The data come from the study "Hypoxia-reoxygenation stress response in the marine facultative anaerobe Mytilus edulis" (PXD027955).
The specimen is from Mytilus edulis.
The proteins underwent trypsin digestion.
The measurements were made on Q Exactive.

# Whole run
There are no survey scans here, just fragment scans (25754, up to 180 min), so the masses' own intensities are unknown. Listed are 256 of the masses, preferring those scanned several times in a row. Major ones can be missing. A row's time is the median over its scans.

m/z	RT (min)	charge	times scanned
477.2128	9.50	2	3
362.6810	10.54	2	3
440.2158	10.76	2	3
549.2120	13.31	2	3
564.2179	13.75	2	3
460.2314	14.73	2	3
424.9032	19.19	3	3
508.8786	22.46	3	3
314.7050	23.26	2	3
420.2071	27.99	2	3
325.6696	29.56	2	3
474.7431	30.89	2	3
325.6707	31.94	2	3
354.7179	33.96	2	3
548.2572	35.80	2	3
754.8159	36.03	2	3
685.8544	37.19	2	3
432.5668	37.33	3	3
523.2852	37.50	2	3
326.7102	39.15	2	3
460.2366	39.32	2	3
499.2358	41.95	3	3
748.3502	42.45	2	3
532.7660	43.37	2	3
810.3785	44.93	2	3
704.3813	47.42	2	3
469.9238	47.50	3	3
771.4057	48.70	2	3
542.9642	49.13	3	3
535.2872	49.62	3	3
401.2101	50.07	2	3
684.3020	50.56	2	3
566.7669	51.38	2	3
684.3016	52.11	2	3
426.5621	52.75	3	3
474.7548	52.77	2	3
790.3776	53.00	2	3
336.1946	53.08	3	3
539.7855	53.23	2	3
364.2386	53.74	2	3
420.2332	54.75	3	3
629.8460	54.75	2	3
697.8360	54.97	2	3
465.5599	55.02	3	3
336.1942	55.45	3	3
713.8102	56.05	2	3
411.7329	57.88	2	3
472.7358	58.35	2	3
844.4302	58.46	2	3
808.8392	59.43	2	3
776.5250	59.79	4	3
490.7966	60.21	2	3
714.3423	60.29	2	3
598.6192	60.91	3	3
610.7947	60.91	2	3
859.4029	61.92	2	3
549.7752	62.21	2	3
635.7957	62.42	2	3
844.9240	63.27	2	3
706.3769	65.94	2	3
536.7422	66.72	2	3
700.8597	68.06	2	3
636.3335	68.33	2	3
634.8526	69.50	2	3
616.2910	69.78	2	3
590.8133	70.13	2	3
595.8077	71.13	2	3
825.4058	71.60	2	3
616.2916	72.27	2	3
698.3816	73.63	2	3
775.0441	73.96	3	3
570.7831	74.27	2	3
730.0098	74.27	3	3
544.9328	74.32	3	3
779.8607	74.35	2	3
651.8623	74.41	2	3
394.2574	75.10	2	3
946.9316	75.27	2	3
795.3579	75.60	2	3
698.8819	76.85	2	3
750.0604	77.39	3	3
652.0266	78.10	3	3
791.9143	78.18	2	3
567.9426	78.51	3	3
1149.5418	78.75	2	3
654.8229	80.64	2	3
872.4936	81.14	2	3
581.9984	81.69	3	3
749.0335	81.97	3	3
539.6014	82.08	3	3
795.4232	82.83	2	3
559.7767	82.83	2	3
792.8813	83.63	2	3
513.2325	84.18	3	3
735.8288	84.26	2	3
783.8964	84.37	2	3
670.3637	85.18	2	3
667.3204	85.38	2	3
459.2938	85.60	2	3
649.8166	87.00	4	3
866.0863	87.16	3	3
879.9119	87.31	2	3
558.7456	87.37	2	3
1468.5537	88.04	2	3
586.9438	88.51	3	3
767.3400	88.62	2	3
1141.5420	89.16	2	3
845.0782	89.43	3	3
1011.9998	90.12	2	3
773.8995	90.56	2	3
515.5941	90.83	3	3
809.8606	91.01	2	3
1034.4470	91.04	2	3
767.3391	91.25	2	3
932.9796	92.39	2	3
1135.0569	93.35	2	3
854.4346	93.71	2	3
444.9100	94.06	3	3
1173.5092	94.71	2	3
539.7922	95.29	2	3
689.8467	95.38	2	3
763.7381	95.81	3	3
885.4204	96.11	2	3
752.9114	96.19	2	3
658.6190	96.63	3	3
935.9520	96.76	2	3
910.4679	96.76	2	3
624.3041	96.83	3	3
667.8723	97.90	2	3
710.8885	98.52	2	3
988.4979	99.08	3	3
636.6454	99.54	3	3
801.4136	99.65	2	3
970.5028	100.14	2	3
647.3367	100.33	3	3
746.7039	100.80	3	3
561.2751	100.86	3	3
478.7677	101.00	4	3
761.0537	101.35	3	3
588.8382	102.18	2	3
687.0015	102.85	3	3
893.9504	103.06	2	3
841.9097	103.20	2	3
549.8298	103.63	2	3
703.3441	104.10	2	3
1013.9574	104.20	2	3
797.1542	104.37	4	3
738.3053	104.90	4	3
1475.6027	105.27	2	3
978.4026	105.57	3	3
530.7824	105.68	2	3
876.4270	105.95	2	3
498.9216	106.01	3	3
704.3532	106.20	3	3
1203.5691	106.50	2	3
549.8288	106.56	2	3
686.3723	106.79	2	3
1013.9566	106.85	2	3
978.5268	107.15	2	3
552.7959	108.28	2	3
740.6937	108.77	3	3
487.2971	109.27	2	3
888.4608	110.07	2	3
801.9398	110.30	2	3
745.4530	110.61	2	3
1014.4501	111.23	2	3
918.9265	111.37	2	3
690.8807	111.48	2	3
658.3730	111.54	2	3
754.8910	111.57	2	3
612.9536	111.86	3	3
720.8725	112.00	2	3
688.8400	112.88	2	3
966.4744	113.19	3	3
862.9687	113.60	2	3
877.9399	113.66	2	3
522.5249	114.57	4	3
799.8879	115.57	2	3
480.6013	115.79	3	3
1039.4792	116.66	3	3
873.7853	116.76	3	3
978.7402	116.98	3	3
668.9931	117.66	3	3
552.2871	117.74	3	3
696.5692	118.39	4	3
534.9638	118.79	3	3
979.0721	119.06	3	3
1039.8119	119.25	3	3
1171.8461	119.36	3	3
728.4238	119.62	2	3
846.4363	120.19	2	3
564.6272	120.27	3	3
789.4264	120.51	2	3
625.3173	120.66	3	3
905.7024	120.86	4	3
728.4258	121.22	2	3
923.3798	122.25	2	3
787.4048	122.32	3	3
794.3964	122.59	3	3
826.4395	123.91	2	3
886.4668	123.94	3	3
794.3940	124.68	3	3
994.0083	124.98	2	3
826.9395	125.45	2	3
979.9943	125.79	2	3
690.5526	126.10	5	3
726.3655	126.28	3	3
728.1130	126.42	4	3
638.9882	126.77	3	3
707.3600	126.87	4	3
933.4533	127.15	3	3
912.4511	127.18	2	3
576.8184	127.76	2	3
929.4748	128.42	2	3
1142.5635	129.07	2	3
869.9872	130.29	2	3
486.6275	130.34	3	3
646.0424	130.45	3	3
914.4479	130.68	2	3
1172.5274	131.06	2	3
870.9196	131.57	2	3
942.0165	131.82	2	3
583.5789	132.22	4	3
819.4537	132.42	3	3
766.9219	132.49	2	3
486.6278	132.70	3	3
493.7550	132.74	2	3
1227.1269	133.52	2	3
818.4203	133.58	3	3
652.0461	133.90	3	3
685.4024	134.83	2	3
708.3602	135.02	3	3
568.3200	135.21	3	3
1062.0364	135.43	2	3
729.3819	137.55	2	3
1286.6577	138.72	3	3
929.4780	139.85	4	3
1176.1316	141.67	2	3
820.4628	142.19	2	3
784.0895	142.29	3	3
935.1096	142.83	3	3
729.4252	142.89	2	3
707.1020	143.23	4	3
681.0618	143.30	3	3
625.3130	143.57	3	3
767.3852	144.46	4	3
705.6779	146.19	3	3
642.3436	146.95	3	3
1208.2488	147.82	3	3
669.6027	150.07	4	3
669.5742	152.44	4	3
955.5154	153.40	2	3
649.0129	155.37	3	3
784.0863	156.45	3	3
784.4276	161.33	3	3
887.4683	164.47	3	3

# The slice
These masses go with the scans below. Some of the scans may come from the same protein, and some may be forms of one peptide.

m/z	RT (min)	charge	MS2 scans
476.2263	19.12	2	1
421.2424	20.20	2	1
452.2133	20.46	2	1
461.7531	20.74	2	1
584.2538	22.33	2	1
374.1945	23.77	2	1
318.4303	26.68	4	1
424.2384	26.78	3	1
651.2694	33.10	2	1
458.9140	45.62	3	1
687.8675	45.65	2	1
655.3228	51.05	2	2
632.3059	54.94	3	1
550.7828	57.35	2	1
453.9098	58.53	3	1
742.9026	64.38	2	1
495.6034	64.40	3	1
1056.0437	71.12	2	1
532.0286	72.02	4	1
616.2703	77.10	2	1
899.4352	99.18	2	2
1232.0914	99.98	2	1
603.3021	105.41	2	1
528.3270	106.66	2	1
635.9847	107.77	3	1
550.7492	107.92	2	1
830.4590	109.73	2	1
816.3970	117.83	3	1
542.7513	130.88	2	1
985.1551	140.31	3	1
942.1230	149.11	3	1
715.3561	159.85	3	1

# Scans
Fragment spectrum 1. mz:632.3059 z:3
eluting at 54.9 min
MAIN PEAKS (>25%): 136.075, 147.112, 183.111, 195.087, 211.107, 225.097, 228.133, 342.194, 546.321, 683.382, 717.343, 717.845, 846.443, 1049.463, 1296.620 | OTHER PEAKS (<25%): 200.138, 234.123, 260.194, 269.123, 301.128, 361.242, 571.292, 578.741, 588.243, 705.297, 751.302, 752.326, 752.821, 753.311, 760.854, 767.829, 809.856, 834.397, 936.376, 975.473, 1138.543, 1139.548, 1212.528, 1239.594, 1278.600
Annotated peaks: y1 +K at 147.11 | y2 +I at 260.19 | y3 +T at 361.24 | y5 +GQ at 546.32 | y6 +H at 683.38 | y6^2 at 342.19 | y7 +Y at 846.44 | y8 +E at 975.47 | y9 +Y at 1138.54 | y10 +T at 1239.59 | y11 +G at 1296.62 | y12^2 +H at 717.34 | y13^2 +S at 760.85 | y14^2 +F at 834.40 | b2 +LN at 228.13 | b9 at 1049.46 | b10 +Y at 1212.53 | b13^2 +HGQ at 767.83 | y11-H2O at 1278.60 | b2-NH3 at 211.11 | b14-NH3^2 at 809.86 | a2 at 200.14 | int(HG) at 195.09 | int(SH) at 225.10 | int(YH) at 301.13 | imm. Y at 136.08 | y12^2 iso1 at 717.85 | y9 iso1 at 1139.55
Peptide: LNFSHGTYEYHGQTIK
Confidence in the match: 0.99
Source protein: Pyruvate kinase (MEDL_53070, A0A8S3U4G4)

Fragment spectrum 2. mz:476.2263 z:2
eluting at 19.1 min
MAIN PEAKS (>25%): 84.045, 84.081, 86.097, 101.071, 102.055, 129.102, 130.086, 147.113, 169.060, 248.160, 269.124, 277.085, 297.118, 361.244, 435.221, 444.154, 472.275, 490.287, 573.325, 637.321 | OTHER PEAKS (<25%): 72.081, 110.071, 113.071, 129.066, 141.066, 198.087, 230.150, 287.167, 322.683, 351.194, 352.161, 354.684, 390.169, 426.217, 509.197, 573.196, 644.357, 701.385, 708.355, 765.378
Annotated peaks: y1 +K at 147.11 | y2 +T at 248.16 | y3 +L at 361.24 | y4 +E at 490.29 | y5 +M(ox) at 637.32 | y6 +A at 708.36 | y6^2 at 354.68 | y7 +G at 765.38 | y1-H2O at 129.10 | y1-NH3 at 130.09 | y2-H2O at 230.15 | y4-H2O at 472.28 | y5-CH4SO at 573.33 | y6-CH4SO at 644.36 | y6-CH4SO^2 at 322.68 | y7-CH4SO at 701.39 | b2-H2O at 169.06 | b4-H2O at 297.12 | b5-H2O at 444.15 | b6-H2O at 573.20 | a1 at 102.06 | int(GA-CO) at 101.07 | int(GA) at 129.07 | int(M(ox)E) at 277.09 | int(M(ox)EL) at 390.17 | imm. E-H2O at 84.05 | imm. K-NH3 at 84.08 | imm. L/I at 86.10
Peptide: EGGAM(ox)ELTK
Confidence in the match: 0.99
Source protein: SLC25A3 (MEDL_67420, A0A8S3VLU2)

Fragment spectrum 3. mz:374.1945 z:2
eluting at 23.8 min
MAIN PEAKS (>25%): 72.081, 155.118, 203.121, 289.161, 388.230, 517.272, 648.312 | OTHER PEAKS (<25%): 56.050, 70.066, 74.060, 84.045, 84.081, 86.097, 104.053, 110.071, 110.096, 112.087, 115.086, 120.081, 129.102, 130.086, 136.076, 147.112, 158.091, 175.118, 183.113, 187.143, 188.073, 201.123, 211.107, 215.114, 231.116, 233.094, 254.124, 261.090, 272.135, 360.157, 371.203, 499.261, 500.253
Annotated peaks: y1 +R at 175.12 | y3 +GG at 289.16 | y4 +V at 388.23 | y5 +E at 517.27 | y6 +M at 648.31 | b2 +VM at 231.12 | b3 +E at 360.16 | y1-NH3 at 158.09 | y2-NH3 at 215.11 | y3-NH3 at 272.14 | y4-NH3 at 371.20 | y5-H2O at 499.26 | a2 at 203.12 | int(ME-CO) at 233.09 | int(ME) at 261.09 | imm. V at 72.08 | imm. E-H2O at 84.05 | imm. M at 104.05 | imm. R-NH3 at 112.09
Peptide: VMEVGGR
Confidence in the match: 0.99
Source protein: Pyruvate kinase (MEDL_53070, A0A8S3U4G4)

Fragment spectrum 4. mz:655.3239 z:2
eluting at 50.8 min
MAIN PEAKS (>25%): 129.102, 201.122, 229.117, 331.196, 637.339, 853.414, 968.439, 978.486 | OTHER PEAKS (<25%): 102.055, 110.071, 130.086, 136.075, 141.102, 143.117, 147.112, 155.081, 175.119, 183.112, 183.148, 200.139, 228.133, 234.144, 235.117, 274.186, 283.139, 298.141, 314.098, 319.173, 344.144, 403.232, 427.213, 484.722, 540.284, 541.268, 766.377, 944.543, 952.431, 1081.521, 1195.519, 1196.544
Annotated peaks: y1 +R at 175.12 | y2 +V at 274.19 | y3 +E at 403.23 | y4 +H at 540.28 | y5 +P at 637.34 | y5^2 at 319.17 | y6 +E at 766.38 | y7 +S at 853.41 | y7^2 at 427.21 | y8 +D at 968.44 | y8^2 at 484.72 | y9 +I at 1081.52 | y9^2 at 541.27 | y10 +D at 1196.54 | b2 +LD at 229.12 | a2 at 201.12 | int(PH) at 235.12 | int(DID) at 344.14 | imm. E at 102.06 | imm. H at 110.07
Peptide: LDIDSEPHEVR
Confidence in the match: 0.99
Source protein: Pyruvate kinase (MEDL_53070, A0A8S3U4G4)

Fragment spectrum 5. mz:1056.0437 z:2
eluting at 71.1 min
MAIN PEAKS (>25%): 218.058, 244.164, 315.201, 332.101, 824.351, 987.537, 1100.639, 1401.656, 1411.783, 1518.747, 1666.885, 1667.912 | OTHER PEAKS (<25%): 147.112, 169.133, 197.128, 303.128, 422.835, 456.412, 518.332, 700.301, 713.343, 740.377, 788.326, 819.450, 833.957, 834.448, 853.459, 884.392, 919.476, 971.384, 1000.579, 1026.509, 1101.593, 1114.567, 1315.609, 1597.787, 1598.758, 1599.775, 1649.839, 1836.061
Annotated peaks: y1 +K at 147.11 | y4 +KDK at 518.33 | y7 +VSD at 819.45 | y9 +PA at 987.54 | y10 +L at 1100.64 | y13 +PVD at 1411.78 | y16 +PGT at 1666.89 | y16^2 at 833.96 | b2 +GC(cam) at 218.06 | b3 +N at 332.10 | b7 at 700.30 | y16-NH3 at 1649.84 | int(PV-CO) at 169.13 | int(PV) at 197.13
Peptide: GC(cam)NLPGTPVDLPAVSDKDKK
Confidence in the match: 0.90
Source protein: Pyruvate kinase (MEDL_53070, A0A8S3U4G4)

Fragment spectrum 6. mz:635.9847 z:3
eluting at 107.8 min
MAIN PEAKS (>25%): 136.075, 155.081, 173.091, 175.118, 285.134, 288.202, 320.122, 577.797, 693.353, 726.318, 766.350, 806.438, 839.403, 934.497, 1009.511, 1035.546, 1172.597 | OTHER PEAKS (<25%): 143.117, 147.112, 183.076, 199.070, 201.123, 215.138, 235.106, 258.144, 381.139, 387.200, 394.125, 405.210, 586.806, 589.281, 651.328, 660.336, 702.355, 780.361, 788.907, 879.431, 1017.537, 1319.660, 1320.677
Annotated peaks: y1 +R at 175.12 | y2 +L at 288.20 | y5 +FEE at 693.35 | y6 +L at 806.44 | y7 +Q at 934.50 | y8 +T at 1035.55 | y9 +H at 1172.60 | y9^2 at 586.81 | y10 +F at 1319.66 | y10^2 at 660.34 | y13^2 +SAV at 788.91 | y8-H2O at 1017.54 | y9-H2O^2 at 577.80 | y10-H2O^2 at 651.33 | b2-H2O at 183.08 | a2 at 173.09 | int(SAV) at 258.14 | int(FH) at 285.13 | int(SAVF) at 405.21
Peptide: EAESAVFHTQLFEELR
Confidence in the match: 0.99
Source protein: Pyruvate kinase (MEDL_53070, A0A8S3U4G4)

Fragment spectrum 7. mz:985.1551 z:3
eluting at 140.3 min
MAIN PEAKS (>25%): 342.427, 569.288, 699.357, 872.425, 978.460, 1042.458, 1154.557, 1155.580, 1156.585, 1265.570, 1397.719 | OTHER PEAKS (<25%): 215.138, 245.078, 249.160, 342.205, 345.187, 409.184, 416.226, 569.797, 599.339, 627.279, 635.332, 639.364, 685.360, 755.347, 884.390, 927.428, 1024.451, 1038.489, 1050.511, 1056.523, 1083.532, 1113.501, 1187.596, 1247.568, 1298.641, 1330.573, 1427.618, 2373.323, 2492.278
Annotated peaks: y3 +SM(ox)R at 409.18 | y6 +QFA at 755.35 | y7 +E at 884.39 | y9 +GT at 1042.46 | y10 +A at 1113.50 | b5 at 599.34 | b8 +DSA at 872.43 | b10 +PS at 1056.52 | b11 +V at 1155.58 | b13 +LE at 1397.72 | b13^2 at 699.36 | y3-CH4SO at 345.19 | y4-CH4SO at 416.23 | y9-CH4SO at 978.46 | y9-H2O at 1024.45 | y12-CH4SO at 1265.57 | b11-H2O^2 at 569.29 | int(PSVLEI) at 639.36 | b11 iso1 at 1156.59
Peptide: KEIEVDSAPSVLEILDTAGTEQFASM(ox)R via the M+1 peak
Confidence in the match: 0.90
Source protein: small monomeric GTPase (MEDL_63528, A0A8S3VAR1)

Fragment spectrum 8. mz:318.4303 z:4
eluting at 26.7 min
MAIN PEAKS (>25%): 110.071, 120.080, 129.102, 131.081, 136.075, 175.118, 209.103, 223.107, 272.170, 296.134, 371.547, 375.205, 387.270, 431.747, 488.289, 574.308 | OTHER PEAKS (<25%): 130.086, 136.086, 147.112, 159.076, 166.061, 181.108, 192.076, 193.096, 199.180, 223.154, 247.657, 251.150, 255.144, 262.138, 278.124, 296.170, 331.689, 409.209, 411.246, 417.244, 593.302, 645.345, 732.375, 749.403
Annotated peaks: y1 +R at 175.12 | y2 +P at 272.17 | y4^2 +YR at 296.17 | y5^2 +A at 331.69 | y6 +S at 749.40 | y6^2 at 375.21 | y7^2 +I at 431.75 | y8^2 +L at 488.29 | y9^3 +H at 371.55 | b2 +SA at 159.08 | b3 +H at 296.13 | y2-NH3 at 255.14 | y3-NH3 at 411.25 | y4-NH3 at 574.31 | y5-NH3 at 645.35 | y6-NH3 at 732.38 | b3-H2O at 278.12 | a2 at 131.08 | int(AH-CO) at 181.11 | int(AH) at 209.10 | int(HL-CO) at 223.15 | int(HL) at 251.15 | imm. H at 110.07 | imm. Y at 136.08
Peptide: SAHLISAYRPR
Confidence in the match: 0.99
Source protein: Pyruvate kinase (MEDL_53070, A0A8S3U4G4)

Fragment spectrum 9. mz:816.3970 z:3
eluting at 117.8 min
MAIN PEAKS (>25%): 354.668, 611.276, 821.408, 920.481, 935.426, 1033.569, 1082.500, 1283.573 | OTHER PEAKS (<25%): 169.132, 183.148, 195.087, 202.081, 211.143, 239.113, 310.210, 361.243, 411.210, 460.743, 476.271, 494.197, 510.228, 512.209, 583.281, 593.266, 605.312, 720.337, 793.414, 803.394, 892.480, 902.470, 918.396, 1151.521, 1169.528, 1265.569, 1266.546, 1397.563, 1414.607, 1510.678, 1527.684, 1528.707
Annotated peaks: y3 +TLK at 361.24 | y4 +D at 476.27 | y5 +E at 605.31 | y6 +D at 720.34 | y8 +NT at 935.43 | y9 +F at 1082.50 | y10 +S at 1169.53 | y11 +N at 1283.57 | y12 +M at 1414.61 | y13 +L at 1527.68 | b2 +TH at 239.11 | b5 +GTD at 512.21 | b6 +V at 611.28 | b7^2 +P at 354.67 | b8 +L at 821.41 | b8^2 at 411.21 | b9 +V at 920.48 | b9^2 at 460.74 | b10 +L at 1033.57 | y8-NH3 at 918.40 | y10-H2O at 1151.52 | y11-H2O at 1265.57 | y11-NH3 at 1266.55 | y13-NH3 at 1510.68 | b5-H2O at 494.20 | b6-H2O at 593.27 | b8-H2O at 803.39 | b9-H2O at 902.47 | a6 at 583.28 | a8 at 793.41 | a9 at 892.48 | int(PL-CO) at 183.15 | int(HG) at 195.09 | int(NS) at 202.08 | int(PL) at 211.14 | int(VPL) at 310.21
Peptide: THGTDVPLVLMNSFNTDEDTLK
Confidence in the match: 0.98
Source protein: UTP--glucose-1-phosphate uridylyltransferase (MEDL_63916, A0A8S3VF90)

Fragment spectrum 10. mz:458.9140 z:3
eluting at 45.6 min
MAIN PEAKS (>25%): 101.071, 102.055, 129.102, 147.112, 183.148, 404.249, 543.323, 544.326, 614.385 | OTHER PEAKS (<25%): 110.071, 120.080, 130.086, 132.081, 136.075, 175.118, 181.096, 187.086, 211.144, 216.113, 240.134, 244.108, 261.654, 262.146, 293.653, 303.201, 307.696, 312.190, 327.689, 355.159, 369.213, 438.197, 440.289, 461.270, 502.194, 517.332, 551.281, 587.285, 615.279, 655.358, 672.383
Annotated peaks: y1 +K at 147.11 | y3 +GV at 303.20 | y4 +T at 404.25 | y5 +I at 517.33 | y6 +P at 614.39 | y6^2 at 307.70 | y1-H2O at 129.10 | y1-NH3 at 130.09 | y10-NH3^2 at 551.28 | b2-NH3 at 240.13 | b2-H2O^2 at 120.08 | b3-NH3 at 355.16 | b4-NH3 at 502.19 | b5-NH3 at 615.28 | a1 at 101.07 | int(PI-CO) at 183.15 | int(PI) at 211.14 | int(PIT) at 312.19 | int(PITG) at 369.21 | imm. E at 102.06
Peptide: QKDM(ox)LEPITGVK
Confidence in the match: 0.90
Source protein: Pyruvate kinase (MEDL_53070, A0A8S3U4G4)

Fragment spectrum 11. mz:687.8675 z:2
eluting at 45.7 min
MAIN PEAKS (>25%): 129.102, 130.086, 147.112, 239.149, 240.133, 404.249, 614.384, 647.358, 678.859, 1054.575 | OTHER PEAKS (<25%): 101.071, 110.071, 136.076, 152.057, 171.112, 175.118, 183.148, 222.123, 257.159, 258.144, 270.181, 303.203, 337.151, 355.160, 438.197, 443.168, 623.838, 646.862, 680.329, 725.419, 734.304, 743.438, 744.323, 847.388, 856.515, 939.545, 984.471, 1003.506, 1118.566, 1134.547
Same neutral mass as scan 10, at another charge and at about the same time. The peaks in common include that scan's y1, y3, y4 and y6.
Annotated peaks: y1 +K at 147.11 | y3 +GV at 303.20 | y4 +T at 404.25 | y6 +PI at 614.38 | y7 +E at 743.44 | y8 +L at 856.52 | y10 +DM(ox) at 1118.57 | y11^2 +K at 623.84 | b2 +QK at 257.16 | y1-H2O at 129.10 | y1-NH3 at 130.09 | y7-H2O at 725.42 | y9-CH4SO at 939.55 | y10-CH4SO at 1054.58 | b2-H2O at 239.15 | b2-NH3 at 240.13 | b3-NH3 at 355.16 | b6-NH3 at 744.32 | a1 at 101.07 | parent-H2O^2 at 678.86 | int(TGV) at 258.14
Peptide: QKDM(ox)LEPITGVK
Confidence in the match: 0.99
Source protein: Pyruvate kinase (MEDL_53070, A0A8S3U4G4)

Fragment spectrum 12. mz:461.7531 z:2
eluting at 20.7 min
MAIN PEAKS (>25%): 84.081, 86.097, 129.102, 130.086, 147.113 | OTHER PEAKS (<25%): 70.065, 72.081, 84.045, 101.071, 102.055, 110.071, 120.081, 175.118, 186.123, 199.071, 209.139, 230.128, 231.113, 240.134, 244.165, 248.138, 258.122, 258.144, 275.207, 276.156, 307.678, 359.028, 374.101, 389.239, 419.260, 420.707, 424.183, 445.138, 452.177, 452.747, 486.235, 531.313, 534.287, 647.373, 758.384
Annotated peaks: y1 +K at 147.11 | y2 +K at 275.21 | y4 +SG at 419.26 | y5 +D at 534.29 | y6 +L at 647.37 | y1-H2O at 129.10 | y1-NH3 at 130.09 | b2-H2O at 258.12 | b4-H2O at 486.24 | b7-H2O at 758.38 | a1 at 101.07 | a2 at 248.14 | parent-H2O^2 at 452.75 | int(GK) at 186.12 | imm. Q-NH3 at 84.05 | imm. K-NH3 at 84.08 | imm. L/I at 86.10 | imm. F at 120.08
Peptide: QFLDSGKK
Confidence in the match: 0.99
Source protein: UTP--glucose-1-phosphate uridylyltransferase (MEDL_63916, A0A8S3VF90)

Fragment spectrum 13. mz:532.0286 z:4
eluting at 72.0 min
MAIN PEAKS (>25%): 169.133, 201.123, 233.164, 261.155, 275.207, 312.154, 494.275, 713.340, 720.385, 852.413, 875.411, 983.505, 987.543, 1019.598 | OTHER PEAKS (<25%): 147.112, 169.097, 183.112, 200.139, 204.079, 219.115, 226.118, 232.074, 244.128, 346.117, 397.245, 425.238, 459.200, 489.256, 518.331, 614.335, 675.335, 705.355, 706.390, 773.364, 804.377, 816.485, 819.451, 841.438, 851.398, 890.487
Against scan 5, the neutral mass is about 14.01 Da heavier. Shared peaks include scan 5's y1, y4, y7 and y9. Shifted by that mass: scan 5's b2 to 232.07, b3 to 346.12.
Annotated peaks: y1 +K at 147.11 | y2 +K at 275.21 | y4 +KD at 518.33 | y6 +SD at 720.39 | y7 +V at 819.45 | y8 +A at 890.49 | y9 +P at 987.54 | y9^2 at 494.28 | y13^2 at 706.39 | b2 +GC(pam) at 232.07 | b3 +N at 346.12 | b4 +L at 459.20 | a2 at 204.08 | int(PVD) at 312.15 | int(PVDL) at 425.24
Peptide: GC(pam)NLPGTPVDLPAVSDKDKK
Confidence in the match: 0.75
Source protein: Pyruvate kinase (MEDL_53070, A0A8S3U4G4), if the peptide is right

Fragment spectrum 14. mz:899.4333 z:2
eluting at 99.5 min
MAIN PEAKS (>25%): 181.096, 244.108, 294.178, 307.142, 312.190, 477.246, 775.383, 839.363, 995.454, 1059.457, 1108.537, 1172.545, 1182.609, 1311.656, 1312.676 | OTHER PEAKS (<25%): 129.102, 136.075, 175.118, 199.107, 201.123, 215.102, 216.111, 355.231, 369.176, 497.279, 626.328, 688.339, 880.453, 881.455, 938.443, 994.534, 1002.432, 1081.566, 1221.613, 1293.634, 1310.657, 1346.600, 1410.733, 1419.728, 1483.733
Annotated peaks: y2 +C(cam)K at 307.14 | y4 +GI at 477.25 | y7 +SM(ox)Q at 839.36 | y8 +Y at 1002.43 | y9 +G at 1059.46 | y10 +I at 1172.55 | y13 +PTL at 1483.73 | b2 +GW at 244.11 | b6 at 626.33 | y1-H2O at 129.10 | y6-CH4SO at 688.34 | y8-CH4SO at 938.44 | y9-CH4SO at 995.45 | y10-CH4SO at 1108.54 | y13-CH4SO at 1419.73 | a2 at 216.11 | int(PTL-H2O) at 294.18 | int(PTL) at 312.19 | imm. Y at 136.08
Peptide: GWAPTLIGYSM(ox)QGIC(cam)K
Confidence in the match: 0.99
Source protein: SLC25A3 (MEDL_67420, A0A8S3VLU2)

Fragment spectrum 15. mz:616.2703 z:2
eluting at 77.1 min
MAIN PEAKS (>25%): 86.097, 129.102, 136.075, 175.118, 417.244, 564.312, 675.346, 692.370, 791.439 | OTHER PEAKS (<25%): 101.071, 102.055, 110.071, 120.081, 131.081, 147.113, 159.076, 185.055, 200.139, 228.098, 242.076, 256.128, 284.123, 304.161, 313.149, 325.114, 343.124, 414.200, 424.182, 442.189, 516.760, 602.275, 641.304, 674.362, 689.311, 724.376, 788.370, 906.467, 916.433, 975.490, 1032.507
Annotated peaks: y1 +R at 175.12 | y2 +E at 304.16 | y3 +I at 417.24 | y4 +F at 564.31 | y5 +Q at 692.37 | y6 +V at 791.44 | y7 +D at 906.47 | b2 +TG at 159.08 | y5-H2O at 674.36 | y5-NH3 at 675.35 | y8-H3PO4 at 975.49 | y9-H3PO4 at 1032.51 | y9-H3PO4^2 at 516.76 | b3-H3PO4 at 228.10 | b4-H3PO4 at 343.12 | b5-H3PO4 at 442.19 | a2 at 131.08 | imm. L/I at 86.10 | imm. Q at 101.07 | imm. E at 102.06 | imm. F at 120.08
Peptide: TGS(ph)DVQFIER
Confidence in the match: 0.99
Source protein: UTP--glucose-1-phosphate uridylyltransferase (MEDL_63916, A0A8S3VF90)

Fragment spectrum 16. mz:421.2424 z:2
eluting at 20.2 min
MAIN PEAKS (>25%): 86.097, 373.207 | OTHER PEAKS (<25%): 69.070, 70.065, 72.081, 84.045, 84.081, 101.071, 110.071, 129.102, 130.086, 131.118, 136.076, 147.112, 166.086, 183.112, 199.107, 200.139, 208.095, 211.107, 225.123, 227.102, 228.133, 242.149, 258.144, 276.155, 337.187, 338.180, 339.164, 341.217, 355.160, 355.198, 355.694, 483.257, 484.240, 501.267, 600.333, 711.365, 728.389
Annotated peaks: y1 +K at 147.11 | y2 +E at 276.16 | y3 +P at 373.21 | y4 +Q at 501.27 | y5 +V at 600.33 | y6 +Q at 728.39 | b2 +IQ at 242.15 | b3 +V at 341.22 | y1-H2O at 129.10 | y1-NH3 at 130.09 | y2-H2O at 258.14 | y3-H2O at 355.20 | y4-H2O at 483.26 | y4-NH3 at 484.24 | y6-NH3 at 711.37 | y6-H2O^2 at 355.69 | b2-NH3 at 225.12 | int(PE-CO) at 199.11 | int(QV-CO) at 200.14 | int(PE) at 227.10 | int(QV) at 228.13 | int(QPE) at 355.16 | imm. P at 70.07 | imm. V at 72.08 | imm. E-H2O at 84.05 | imm. K-NH3 at 84.08 | imm. L/I at 86.10 | imm. Q at 101.07
Peptide: IQVQPEK
Confidence in the match: 0.99
Source protein: SLC25A3 (MEDL_67420, A0A8S3VLU2)

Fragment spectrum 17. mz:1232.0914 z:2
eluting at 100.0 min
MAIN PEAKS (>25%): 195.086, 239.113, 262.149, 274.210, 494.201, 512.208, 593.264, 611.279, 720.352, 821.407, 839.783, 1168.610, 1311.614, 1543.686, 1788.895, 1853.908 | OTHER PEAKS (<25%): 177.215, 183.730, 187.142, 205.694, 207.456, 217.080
Against scan 9, this peptide measures about 16.00 Da heavier. Recurring here: that scan's b2, b5, b6, b8 and y6. Shifted by that mass: that scan's y13 to 1543.69.
Annotated peaks: y6 at 720.35 | y13 at 1543.69 | b2 +TH at 239.11 | b5 +GTD at 512.21 | b6 +V at 611.28 | b8 +PL at 821.41 | y16-CH4SO at 1788.90 | b5-H2O at 494.20 | b6-H2O at 593.26 | int(HG) at 195.09 | int(TD) at 217.08
Peptide: THGTDVPLVLM(ox)NSFNTDEDTLK
Confidence in the match: 0.90
Source protein: UTP--glucose-1-phosphate uridylyltransferase (MEDL_63916, A0A8S3VF90)

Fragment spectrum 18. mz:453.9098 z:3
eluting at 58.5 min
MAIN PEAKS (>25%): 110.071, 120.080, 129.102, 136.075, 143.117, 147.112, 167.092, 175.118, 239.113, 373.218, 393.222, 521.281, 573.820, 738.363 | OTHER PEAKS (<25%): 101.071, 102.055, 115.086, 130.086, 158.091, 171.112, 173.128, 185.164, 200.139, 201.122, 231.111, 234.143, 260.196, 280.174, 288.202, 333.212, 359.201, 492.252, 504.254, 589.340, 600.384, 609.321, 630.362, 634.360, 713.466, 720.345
Annotated peaks: y1 +R at 175.12 | y3 +FA at 393.22 | y4 +Q at 521.28 | y5 +L at 634.36 | b2 +TH at 239.11 | y1-NH3 at 158.09 | y4-NH3 at 504.25 | int(KPF) at 373.22 | imm. Q at 101.07 | imm. H at 110.07 | imm. F at 120.08
Peptide: THKPFDLQFAR
Confidence in the match: 0.99
Source protein: HIG1 domain-containing protein (MEDL_9820, A0A8S3QF66)

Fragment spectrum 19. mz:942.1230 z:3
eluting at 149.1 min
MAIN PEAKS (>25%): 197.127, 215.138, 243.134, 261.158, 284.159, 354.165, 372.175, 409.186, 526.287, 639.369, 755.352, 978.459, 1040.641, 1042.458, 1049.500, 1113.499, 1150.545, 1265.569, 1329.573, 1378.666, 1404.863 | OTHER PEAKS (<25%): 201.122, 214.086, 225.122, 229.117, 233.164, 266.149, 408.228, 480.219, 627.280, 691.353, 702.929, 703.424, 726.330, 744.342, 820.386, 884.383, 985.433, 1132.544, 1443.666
Annotated peaks: y3 +SM(ox)R at 409.19 | y4 +A at 480.22 | y5 +F at 627.28 | y6 +Q at 755.35 | y7 +E at 884.38 | y8 +T at 985.43 | y9 +G at 1042.46 | y10 +A at 1113.50 | y12 +DT at 1329.57 | b2 +EI at 243.13 | b3 +E at 372.18 | b7 at 744.34 | y6-CH4SO at 691.35 | y9-CH4SO at 978.46 | y10-CH4SO at 1049.50 | y11-CH4SO at 1150.55 | y12-CH4SO at 1265.57 | b2-H2O at 225.12 | b3-H2O at 354.17 | b7-H2O at 726.33 | a2 at 215.14 | int(EV-CO) at 201.12 | int(EV) at 229.12 | int(PSV-H2O) at 266.15 | int(PSV) at 284.16 | int(PSVLE) at 526.29 | int(PSVLEI) at 639.37
Peptide: EIEVDSAPSVLEILDTAGTEQFASM(ox)R
Confidence in the match: 0.90
Source protein: small monomeric GTPase (MEDL_63528, A0A8S3VAR1)

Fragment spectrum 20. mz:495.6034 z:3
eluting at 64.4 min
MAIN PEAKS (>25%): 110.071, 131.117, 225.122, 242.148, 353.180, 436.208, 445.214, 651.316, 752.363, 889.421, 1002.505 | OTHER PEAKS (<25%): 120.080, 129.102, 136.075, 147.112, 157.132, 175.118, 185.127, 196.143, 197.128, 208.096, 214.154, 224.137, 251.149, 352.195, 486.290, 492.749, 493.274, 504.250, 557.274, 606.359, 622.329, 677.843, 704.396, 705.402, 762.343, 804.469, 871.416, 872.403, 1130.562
Annotated peaks: y1 +R at 175.12 | y4 +NQS at 504.25 | y5 +F at 651.32 | y6 +T at 752.36 | y7 +H at 889.42 | y7^2 at 445.21 | y8 +I at 1002.51 | y9 +Q at 1130.56 | y10^2 +L at 622.33 | b2 +LQ at 242.15 | y7-H2O at 871.42 | y7-NH3 at 872.40 | y7-H2O^2 at 436.21 | y8-H2O^2 at 492.75 | y9-NH3^2 at 557.27 | y11-NH3^2 at 677.84 | b2-H2O at 224.14 | b2-NH3 at 225.12 | a2 at 214.15 | int(IH) at 251.15 | int(IHT) at 352.20 | imm. H at 110.07 | imm. F at 120.08
Peptide: LQLQIHTFNQSR
Confidence in the match: 0.99
Source protein: UTP--glucose-1-phosphate uridylyltransferase (MEDL_63916, A0A8S3VF90)

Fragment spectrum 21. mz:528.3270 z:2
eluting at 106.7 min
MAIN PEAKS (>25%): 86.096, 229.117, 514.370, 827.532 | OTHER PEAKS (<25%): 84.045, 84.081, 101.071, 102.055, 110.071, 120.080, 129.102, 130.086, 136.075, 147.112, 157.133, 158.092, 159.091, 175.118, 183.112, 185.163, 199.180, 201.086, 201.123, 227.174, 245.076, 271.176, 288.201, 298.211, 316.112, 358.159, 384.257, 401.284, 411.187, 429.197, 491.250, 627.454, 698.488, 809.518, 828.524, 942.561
Annotated peaks: y1 +R at 175.12 | y2 +L at 288.20 | y3 +L at 401.28 | y4 +L at 514.37 | y5 +I at 627.45 | y6 +A at 698.49 | y7 +E at 827.53 | y8 +D at 942.56 | b2 +LD at 229.12 | b3 +E at 358.16 | b4 +A at 429.20 | y1-NH3 at 158.09 | y2-NH3 at 271.18 | y3-NH3 at 384.26 | y7-H2O at 809.52 | b4-H2O at 411.19 | a2 at 201.12 | int(IL-CO) at 199.18 | int(EA) at 201.09 | int(IL) at 227.17 | int(DE) at 245.08 | int(AIL) at 298.21 | int(DEA) at 316.11 | imm. E-H2O at 84.05 | imm. L/I at 86.10 | imm. E at 102.06
Peptide: LDEAILLLR
Confidence in the match: 0.99
Source protein: Pentatricopeptide repeat-containing protein (MEDL_7014, A0A8S3QDA2)

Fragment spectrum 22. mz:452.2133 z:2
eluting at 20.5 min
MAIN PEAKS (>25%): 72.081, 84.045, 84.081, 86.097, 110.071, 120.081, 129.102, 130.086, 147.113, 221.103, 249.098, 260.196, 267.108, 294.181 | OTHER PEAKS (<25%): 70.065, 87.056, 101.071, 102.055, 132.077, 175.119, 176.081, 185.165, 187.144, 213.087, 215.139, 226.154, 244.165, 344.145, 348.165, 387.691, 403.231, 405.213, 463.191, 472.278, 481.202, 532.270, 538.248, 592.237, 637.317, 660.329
Annotated peaks: y1 +K at 147.11 | y2 +F at 294.18 | y4 +DE at 538.25 | y5 +V at 637.32 | y6^2 +H at 387.69 | b2 +EH at 267.11 | b4 +VD at 481.20 | y1-H2O at 129.10 | y1-NH3 at 130.09 | y3-H2O at 405.21 | b2-H2O at 249.10 | b3-H2O at 348.17 | b4-H2O at 463.19 | b5-H2O at 592.24 | a1 at 102.06 | int(VDE) at 344.15 | imm. V at 72.08 | imm. E-H2O at 84.05 | imm. K-NH3 at 84.08 | imm. H at 110.07 | imm. F at 120.08
Peptide: EHVDEFK
Confidence in the match: 0.99
Source protein: UTP--glucose-1-phosphate uridylyltransferase (MEDL_63916, A0A8S3VF90)

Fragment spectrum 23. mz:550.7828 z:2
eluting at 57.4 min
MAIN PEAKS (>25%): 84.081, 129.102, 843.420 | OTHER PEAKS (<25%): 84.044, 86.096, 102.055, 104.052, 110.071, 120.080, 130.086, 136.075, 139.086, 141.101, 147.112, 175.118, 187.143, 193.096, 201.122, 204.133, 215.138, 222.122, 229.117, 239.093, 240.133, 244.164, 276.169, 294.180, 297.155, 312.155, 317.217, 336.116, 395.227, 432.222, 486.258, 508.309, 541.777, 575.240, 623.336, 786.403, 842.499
Annotated peaks: y1 +K at 147.11 | y2 +F at 294.18 | y3 +T at 395.23 | y4 +L at 508.31 | y5 +D at 623.34 | y6 +Y at 786.40 | y7 +G at 843.42 | y8^2 +K at 486.26 | y1-H2O at 129.10 | y1-NH3 at 130.09 | y2-H2O at 276.17 | b2-H2O at 240.13 | b3-H2O at 297.16 | b5-H2O at 575.24 | a1 at 102.06 | parent-H2O^2 at 541.78 | int(LT-CO) at 187.14 | int(DL-CO) at 201.12 | int(LT) at 215.14 | int(DL) at 229.12 | int(GYD) at 336.12 | imm. E-H2O at 84.04 | imm. K-NH3 at 84.08 | imm. L/I at 86.10 | imm. F at 120.08 | imm. Y at 136.08
Peptide: EKGYDLTFK
Confidence in the match: 0.99
Source protein: Dolichyl-diphosphooligosaccharide--protein glycosyltransferase 48 kDa subunit (MEDL_40754, A0A8S3T8M1)

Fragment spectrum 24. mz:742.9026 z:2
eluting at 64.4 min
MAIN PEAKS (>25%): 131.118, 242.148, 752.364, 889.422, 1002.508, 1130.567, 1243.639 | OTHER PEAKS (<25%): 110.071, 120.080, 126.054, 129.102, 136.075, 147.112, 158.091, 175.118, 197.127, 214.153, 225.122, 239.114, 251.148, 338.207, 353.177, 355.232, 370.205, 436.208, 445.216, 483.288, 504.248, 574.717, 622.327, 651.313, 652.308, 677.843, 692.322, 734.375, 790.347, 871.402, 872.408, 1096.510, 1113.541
The same neutral mass as scan 20, in a different charge state and at about the same time. Shared peaks include that scan's y4, y5, y6, y7, y7^2, y8, y9 and y10^2.
Annotated peaks: y1 +R at 175.12 | y4 +NQS at 504.25 | y5 +F at 651.31 | y6 +T at 752.36 | y7 +H at 889.42 | y7^2 at 445.22 | y8 +I at 1002.51 | y9 +Q at 1130.57 | y10 +L at 1243.64 | y10^2 at 622.33 | b2 +LQ at 242.15 | b3 +L at 355.23 | b4 +Q at 483.29 | y1-NH3 at 158.09 | y7-H2O at 871.40 | y7-NH3 at 872.41 | y7-H2O^2 at 436.21 | y9-NH3 at 1113.54 | y11-NH3^2 at 677.84 | b2-NH3 at 225.12 | b3-NH3 at 338.21 | a2 at 214.15 | parent-NH3^2 at 734.38 | int(HT) at 239.11 | int(IH) at 251.15 | int(QLQ) at 370.21 | imm. H at 110.07 | imm. F at 120.08
Peptide: LQLQIHTFNQSR
Confidence in the match: 0.99
Source protein: UTP--glucose-1-phosphate uridylyltransferase (MEDL_63916, A0A8S3VF90)

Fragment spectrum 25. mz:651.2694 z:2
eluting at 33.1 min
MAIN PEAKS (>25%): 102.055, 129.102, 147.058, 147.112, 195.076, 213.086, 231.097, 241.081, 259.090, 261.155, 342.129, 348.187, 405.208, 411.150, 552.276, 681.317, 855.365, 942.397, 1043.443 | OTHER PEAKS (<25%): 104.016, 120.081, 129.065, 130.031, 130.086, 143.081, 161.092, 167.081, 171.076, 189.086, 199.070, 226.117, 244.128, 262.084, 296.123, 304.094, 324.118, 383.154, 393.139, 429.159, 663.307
Annotated peaks: y1 +K at 147.11 | y2 +N at 261.16 | y3 +S at 348.19 | y4 +G at 405.21 | y5 +F at 552.28 | y6 +E at 681.32 | y7 +C(pam) at 855.37 | y8 +S at 942.40 | y9 +T at 1043.44 | b2 +EE at 259.09 | y1-H2O at 129.10 | y1-NH3 at 130.09 | y2-NH3 at 244.13 | y6-H2O at 663.31 | b2-H2O at 241.08 | b3-H2O at 342.13 | b4-H2O at 429.16 | a1 at 102.06 | a2 at 231.10 | int(TS-CO) at 161.09 | int(TS-H2O) at 171.08 | int(TS) at 189.09 | int(SC(pam)) at 262.08 | int(C(pam)E) at 304.09 | imm. F at 120.08
Peptide: EETSC(pam)EFGSNK
Confidence in the match: 0.90
Source protein: SLC25A3 (MEDL_67420, A0A8S3VLU2)

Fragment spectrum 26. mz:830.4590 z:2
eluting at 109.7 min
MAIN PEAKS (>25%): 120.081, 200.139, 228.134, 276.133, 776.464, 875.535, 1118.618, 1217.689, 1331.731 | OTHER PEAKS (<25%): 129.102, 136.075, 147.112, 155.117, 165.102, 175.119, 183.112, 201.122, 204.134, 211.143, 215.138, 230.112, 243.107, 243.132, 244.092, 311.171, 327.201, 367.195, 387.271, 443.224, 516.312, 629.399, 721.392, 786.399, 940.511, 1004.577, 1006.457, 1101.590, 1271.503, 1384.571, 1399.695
Annotated peaks: y1 +R at 175.12 | y3 +IV at 387.27 | y4 +E at 516.31 | y5 +I at 629.40 | y6 +F at 776.46 | y7 +V at 875.54 | y8 +E at 1004.58 | y9 +N at 1118.62 | y10 +V at 1217.69 | y11 +N at 1331.73 | b2 +VT at 201.12 | b4 +QN at 443.22 | y9-NH3 at 1101.59 | y12-H2O^2 at 721.39 | b2-H2O at 183.11 | b3-H2O at 311.17 | int(IE-CO) at 215.14 | int(TQ) at 230.11 | int(QN) at 243.11 | int(IE) at 243.13 | int(NE) at 244.09 | imm. F at 120.08
Peptide: VTQNVNEVFIEIVR
Confidence in the match: 0.99
Source protein: small monomeric GTPase (MEDL_63528, A0A8S3VAR1)

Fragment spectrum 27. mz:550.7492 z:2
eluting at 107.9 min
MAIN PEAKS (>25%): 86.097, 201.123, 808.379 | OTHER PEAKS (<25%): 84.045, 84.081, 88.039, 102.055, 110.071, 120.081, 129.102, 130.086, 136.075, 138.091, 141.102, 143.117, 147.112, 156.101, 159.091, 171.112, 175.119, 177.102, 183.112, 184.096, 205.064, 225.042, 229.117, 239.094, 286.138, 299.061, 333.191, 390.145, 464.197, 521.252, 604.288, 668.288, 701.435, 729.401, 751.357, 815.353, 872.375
Annotated peaks: y1 +K at 147.11 | y2 +W at 333.19 | y4 +GM at 521.25 | y5 +M(ox) at 668.29 | y6 +F at 815.35 | y7 +G at 872.38 | b2 +DL at 229.12 | b3 +G at 286.14 | y1-H2O at 129.10 | y1-NH3 at 130.09 | y5-CH4SO at 604.29 | y6-CH4SO at 751.36 | y7-CH4SO at 808.38 | a1 at 88.04 | a2 at 201.12 | int(LG-CO) at 143.12 | int(LG) at 171.11 | int(M(ox)G) at 205.06 | imm. K-NH3 at 84.08 | imm. L/I at 86.10 | imm. F at 120.08 | imm. W at 159.09
Peptide: DLGFM(ox)GMWK
Confidence in the match: 0.98
Source protein: SLC25A3 (MEDL_67420, A0A8S3VLU2)

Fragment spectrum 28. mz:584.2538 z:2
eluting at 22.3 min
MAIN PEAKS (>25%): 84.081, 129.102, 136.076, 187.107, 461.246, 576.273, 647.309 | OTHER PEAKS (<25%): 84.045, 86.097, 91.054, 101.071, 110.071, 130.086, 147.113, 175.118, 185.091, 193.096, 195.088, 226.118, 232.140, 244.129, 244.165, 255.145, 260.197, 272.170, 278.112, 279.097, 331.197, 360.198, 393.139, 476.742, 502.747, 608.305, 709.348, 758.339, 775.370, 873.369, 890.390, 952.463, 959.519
Annotated peaks: y1 +R at 175.12 | y2 +G at 232.14 | y3 +Q at 360.20 | y4 +T at 461.25 | y5 +D at 576.27 | y6 +A at 647.31 | y7 +Q at 775.37 | y8 +D at 890.39 | b3 +GGY at 278.11 | b4 +D at 393.14 | y7-NH3 at 758.34 | y8-NH3 at 873.37 | int(YD) at 279.10 | imm. Q-NH3 at 84.05 | imm. Q at 101.07 | imm. Y at 136.08
Peptide: GGYDQADTQGR
Confidence in the match: 0.99
Source protein: Caspase family p20 domain-containing protein (MEDL_11062, A0A8S3QIL3)

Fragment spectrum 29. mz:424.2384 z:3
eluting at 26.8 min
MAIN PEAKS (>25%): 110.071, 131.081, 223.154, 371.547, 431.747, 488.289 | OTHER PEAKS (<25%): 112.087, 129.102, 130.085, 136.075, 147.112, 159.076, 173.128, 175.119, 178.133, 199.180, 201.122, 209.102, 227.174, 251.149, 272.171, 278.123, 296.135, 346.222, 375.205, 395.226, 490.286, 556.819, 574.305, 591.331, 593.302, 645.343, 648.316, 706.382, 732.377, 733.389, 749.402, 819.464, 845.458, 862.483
The same neutral mass as scan 8, in a different charge state and at about the same time. Recurring here: that scan's b3, y1, y2, y6, y6^2, y7^2, y8^2 and y9^3.
Annotated peaks: y1 +R at 175.12 | y2 +P at 272.17 | y4 +YR at 591.33 | y6 +SA at 749.40 | y6^2 at 375.21 | y7 +I at 862.48 | y7^2 at 431.75 | y8^2 +L at 488.29 | y9^2 +H at 556.82 | y9^3 at 371.55 | y10^3 +A at 395.23 | b2 +SA at 159.08 | b3 +H at 296.14 | y4-NH3 at 574.31 | y5-NH3 at 645.34 | y6-NH3 at 732.38 | y7-NH3 at 845.46 | b3-H2O at 278.12 | a2 at 131.08 | int(IS-CO) at 173.13 | int(LI-CO) at 199.18 | int(IS) at 201.12 | int(AH) at 209.10 | int(HL-CO) at 223.15 | int(LI) at 227.17 | int(HL) at 251.15 | imm. H at 110.07 | imm. R-NH3 at 112.09 | imm. Y at 136.08
Peptide: SAHLISAYRPR
Confidence in the match: 0.99
Source protein: Pyruvate kinase (MEDL_53070, A0A8S3U4G4)

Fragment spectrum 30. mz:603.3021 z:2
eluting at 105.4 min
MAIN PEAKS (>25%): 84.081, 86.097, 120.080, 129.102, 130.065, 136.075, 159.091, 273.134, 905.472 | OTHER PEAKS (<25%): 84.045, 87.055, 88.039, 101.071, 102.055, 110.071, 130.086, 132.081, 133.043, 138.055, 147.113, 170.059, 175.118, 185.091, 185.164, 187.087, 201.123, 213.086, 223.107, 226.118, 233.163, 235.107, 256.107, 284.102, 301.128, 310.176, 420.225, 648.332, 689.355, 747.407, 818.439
Annotated peaks: y1 +K at 147.11 | y3 +C(cam)L at 420.23 | y5 +LD at 648.33 | y6 +V at 747.41 | y7 +A at 818.44 | y8 +S at 905.47 | b2 +NW at 301.13 | y1-H2O at 129.10 | y1-NH3 at 130.09 | b2-NH3 at 284.10 | a1 at 87.06 | a2 at 273.13 | imm. K-NH3 at 84.08 | imm. L/I at 86.10 | imm. D at 88.04 | imm. C(cam) at 133.04 | imm. W at 159.09
Peptide: NWSAVLDC(cam)LK
Confidence in the match: 0.99
Source protein: Pentatricopeptide repeat-containing protein (MEDL_7014, A0A8S3QDA2)

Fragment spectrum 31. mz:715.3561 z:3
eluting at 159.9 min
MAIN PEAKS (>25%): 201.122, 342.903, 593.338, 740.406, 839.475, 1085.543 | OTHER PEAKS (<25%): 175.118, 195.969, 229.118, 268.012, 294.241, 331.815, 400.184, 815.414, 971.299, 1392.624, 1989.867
Annotated peaks: y1 +R at 175.12 | y5 at 593.34 | y6 +F at 740.41 | y7 +V at 839.48 | y9 +DM at 1085.54 | b2 +DL at 229.12 | a2 at 201.12 | int(GVDQ) at 400.18
Peptide: DLQFGVDQGVDMVFASFIR
Confidence in the match: 0.90
Source protein: Pyruvate kinase (MEDL_53070, A0A8S3U4G4)

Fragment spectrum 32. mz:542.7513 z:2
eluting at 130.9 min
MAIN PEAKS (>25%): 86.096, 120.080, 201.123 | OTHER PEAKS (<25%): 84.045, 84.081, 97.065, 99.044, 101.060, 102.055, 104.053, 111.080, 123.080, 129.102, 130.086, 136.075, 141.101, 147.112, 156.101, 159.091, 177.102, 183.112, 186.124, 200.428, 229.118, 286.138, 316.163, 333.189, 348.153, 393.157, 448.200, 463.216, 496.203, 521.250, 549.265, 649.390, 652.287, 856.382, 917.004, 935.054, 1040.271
Relative to scan 27, the neutral mass is about 16.00 Da lighter. Recurring here: that scan's b2, b3, y1, y2 and y4. Moved by the same mass: scan 27's y5 to 652.29, y7 to 856.38.
Annotated peaks: y1 +K at 147.11 | y2 +W at 333.19 | y4 +GM at 521.25 | y5 +M at 652.29 | y7 +GF at 856.38 | b2 +DL at 229.12 | b3 +G at 286.14 | y1-H2O at 129.10 | y1-NH3 at 130.09 | y2-NH3 at 316.16 | a2 at 201.12 | int(GFMG) at 393.16 | imm. K-NH3 at 84.08 | imm. L/I at 86.10 | imm. M at 104.05 | imm. F at 120.08 | imm. W at 159.09
Peptide: DLGFMGMWK
Confidence in the match: 0.99
Source protein: SLC25A3 (MEDL_67420, A0A8S3VLU2)

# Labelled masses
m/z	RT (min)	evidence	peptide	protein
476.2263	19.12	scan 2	EGGAM(ox)ELTK	SLC25A3 (A0A8S3VLU2)
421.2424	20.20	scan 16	IQVQPEK	SLC25A3 (A0A8S3VLU2)
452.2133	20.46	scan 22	EHVDEFK	UTP--glucose-1-phosphate uridylyltransferase (A0A8S3VF90)
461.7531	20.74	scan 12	QFLDSGKK	UTP--glucose-1-phosphate uridylyltransferase (A0A8S3VF90)
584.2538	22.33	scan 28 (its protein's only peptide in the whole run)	GGYDQADTQGR	Caspase family p20 domain-containing protein (A0A8S3QIL3) (rests on one peptide)
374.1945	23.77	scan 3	VMEVGGR	Pyruvate kinase (A0A8S3U4G4)
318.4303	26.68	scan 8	SAHLISAYRPR	Pyruvate kinase (A0A8S3U4G4)
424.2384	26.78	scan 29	SAHLISAYRPR	Pyruvate kinase (A0A8S3U4G4)
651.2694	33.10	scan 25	EETSC(pam)EFGSNK	SLC25A3 (A0A8S3VLU2)
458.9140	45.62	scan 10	QKDM(ox)LEPITGVK	Pyruvate kinase (A0A8S3U4G4)
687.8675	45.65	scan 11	QKDM(ox)LEPITGVK	Pyruvate kinase (A0A8S3U4G4)
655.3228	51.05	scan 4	LDIDSEPHEVR	Pyruvate kinase (A0A8S3U4G4)
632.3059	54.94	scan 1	LNFSHGTYEYHGQTIK	Pyruvate kinase (A0A8S3U4G4)
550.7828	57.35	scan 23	EKGYDLTFK	Dolichyl-diphosphooligosaccharide--protein glycosyltransferase 48 kDa subunit (A0A8S3T8M1)
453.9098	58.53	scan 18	THKPFDLQFAR	HIG1 domain-containing protein (A0A8S3QF66)
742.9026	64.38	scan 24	LQLQIHTFNQSR	UTP--glucose-1-phosphate uridylyltransferase (A0A8S3VF90)
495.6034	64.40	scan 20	LQLQIHTFNQSR	UTP--glucose-1-phosphate uridylyltransferase (A0A8S3VF90)
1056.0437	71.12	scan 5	GC(cam)NLPGTPVDLPAVSDKDKK	Pyruvate kinase (A0A8S3U4G4)
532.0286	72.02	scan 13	GC(pam)NLPGTPVDLPAVSDKDKK (uncertain)	Pyruvate kinase (A0A8S3U4G4), if the peptide is right
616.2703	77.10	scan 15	TGS(ph)DVQFIER	UTP--glucose-1-phosphate uridylyltransferase (A0A8S3VF90)
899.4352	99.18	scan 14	GWAPTLIGYSM(ox)QGIC(cam)K	SLC25A3 (A0A8S3VLU2)
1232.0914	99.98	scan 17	THGTDVPLVLM(ox)NSFNTDEDTLK	UTP--glucose-1-phosphate uridylyltransferase (A0A8S3VF90)
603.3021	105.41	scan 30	NWSAVLDC(cam)LK	Pentatricopeptide repeat-containing protein (A0A8S3QDA2)
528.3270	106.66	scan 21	LDEAILLLR	Pentatricopeptide repeat-containing protein (A0A8S3QDA2)
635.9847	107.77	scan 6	EAESAVFHTQLFEELR	Pyruvate kinase (A0A8S3U4G4)
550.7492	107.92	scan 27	DLGFM(ox)GMWK	SLC25A3 (A0A8S3VLU2)
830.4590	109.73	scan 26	VTQNVNEVFIEIVR	small monomeric GTPase (A0A8S3VAR1)
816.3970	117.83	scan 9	THGTDVPLVLMNSFNTDEDTLK	UTP--glucose-1-phosphate uridylyltransferase (A0A8S3VF90)
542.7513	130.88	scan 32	DLGFMGMWK	SLC25A3 (A0A8S3VLU2)
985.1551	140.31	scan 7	KEIEVDSAPSVLEILDTAGTEQFASM(ox)R via the M+1 peak	small monomeric GTPase (A0A8S3VAR1)
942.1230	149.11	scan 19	EIEVDSAPSVLEILDTAGTEQFASM(ox)R	small monomeric GTPase (A0A8S3VAR1)
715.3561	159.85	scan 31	DLQFGVDQGVDMVFASFIR	Pyruvate kinase (A0A8S3U4G4)

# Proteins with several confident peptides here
- Scans 1, 3, 4, 5, 6, 8, 10, 11, 29 and 31: 8 peptides of Pyruvate kinase (MEDL_53070, A0A8S3U4G4). These scans cover residues 159-169, 200-215, 289-295, 330-368, 455-470, 508-518 and 606-617 of its 651 residues. Scan 13 may belong here too.
- Scans 2, 14, 16, 25, 27 and 32: 5 peptides of SLC25A3 (MEDL_67420, A0A8S3VLU2). These scans cover residues 97-107, 137-143, 157-181 and 349-357 of its 404 residues.
- Scans 7, 19 and 26: 3 peptides of small monomeric GTPase (MEDL_63528, A0A8S3VAR1). These scans cover residues 42-68 and 149-162 of its 179 residues.
- Scans 9, 12, 15, 17, 20, 22 and 24: 5 peptides of UTP--glucose-1-phosphate uridylyltransferase (MEDL_63916, A0A8S3VF90). These scans cover residues 22-31, 98-119, 127-138, 182-189 and 255-261 of its 450 residues.
- Scans 21 and 30: 2 peptides of Pentatricopeptide repeat-containing protein (MEDL_7014, A0A8S3QDA2). These scans cover residues 219-227 and 362-371 of its 428 residues.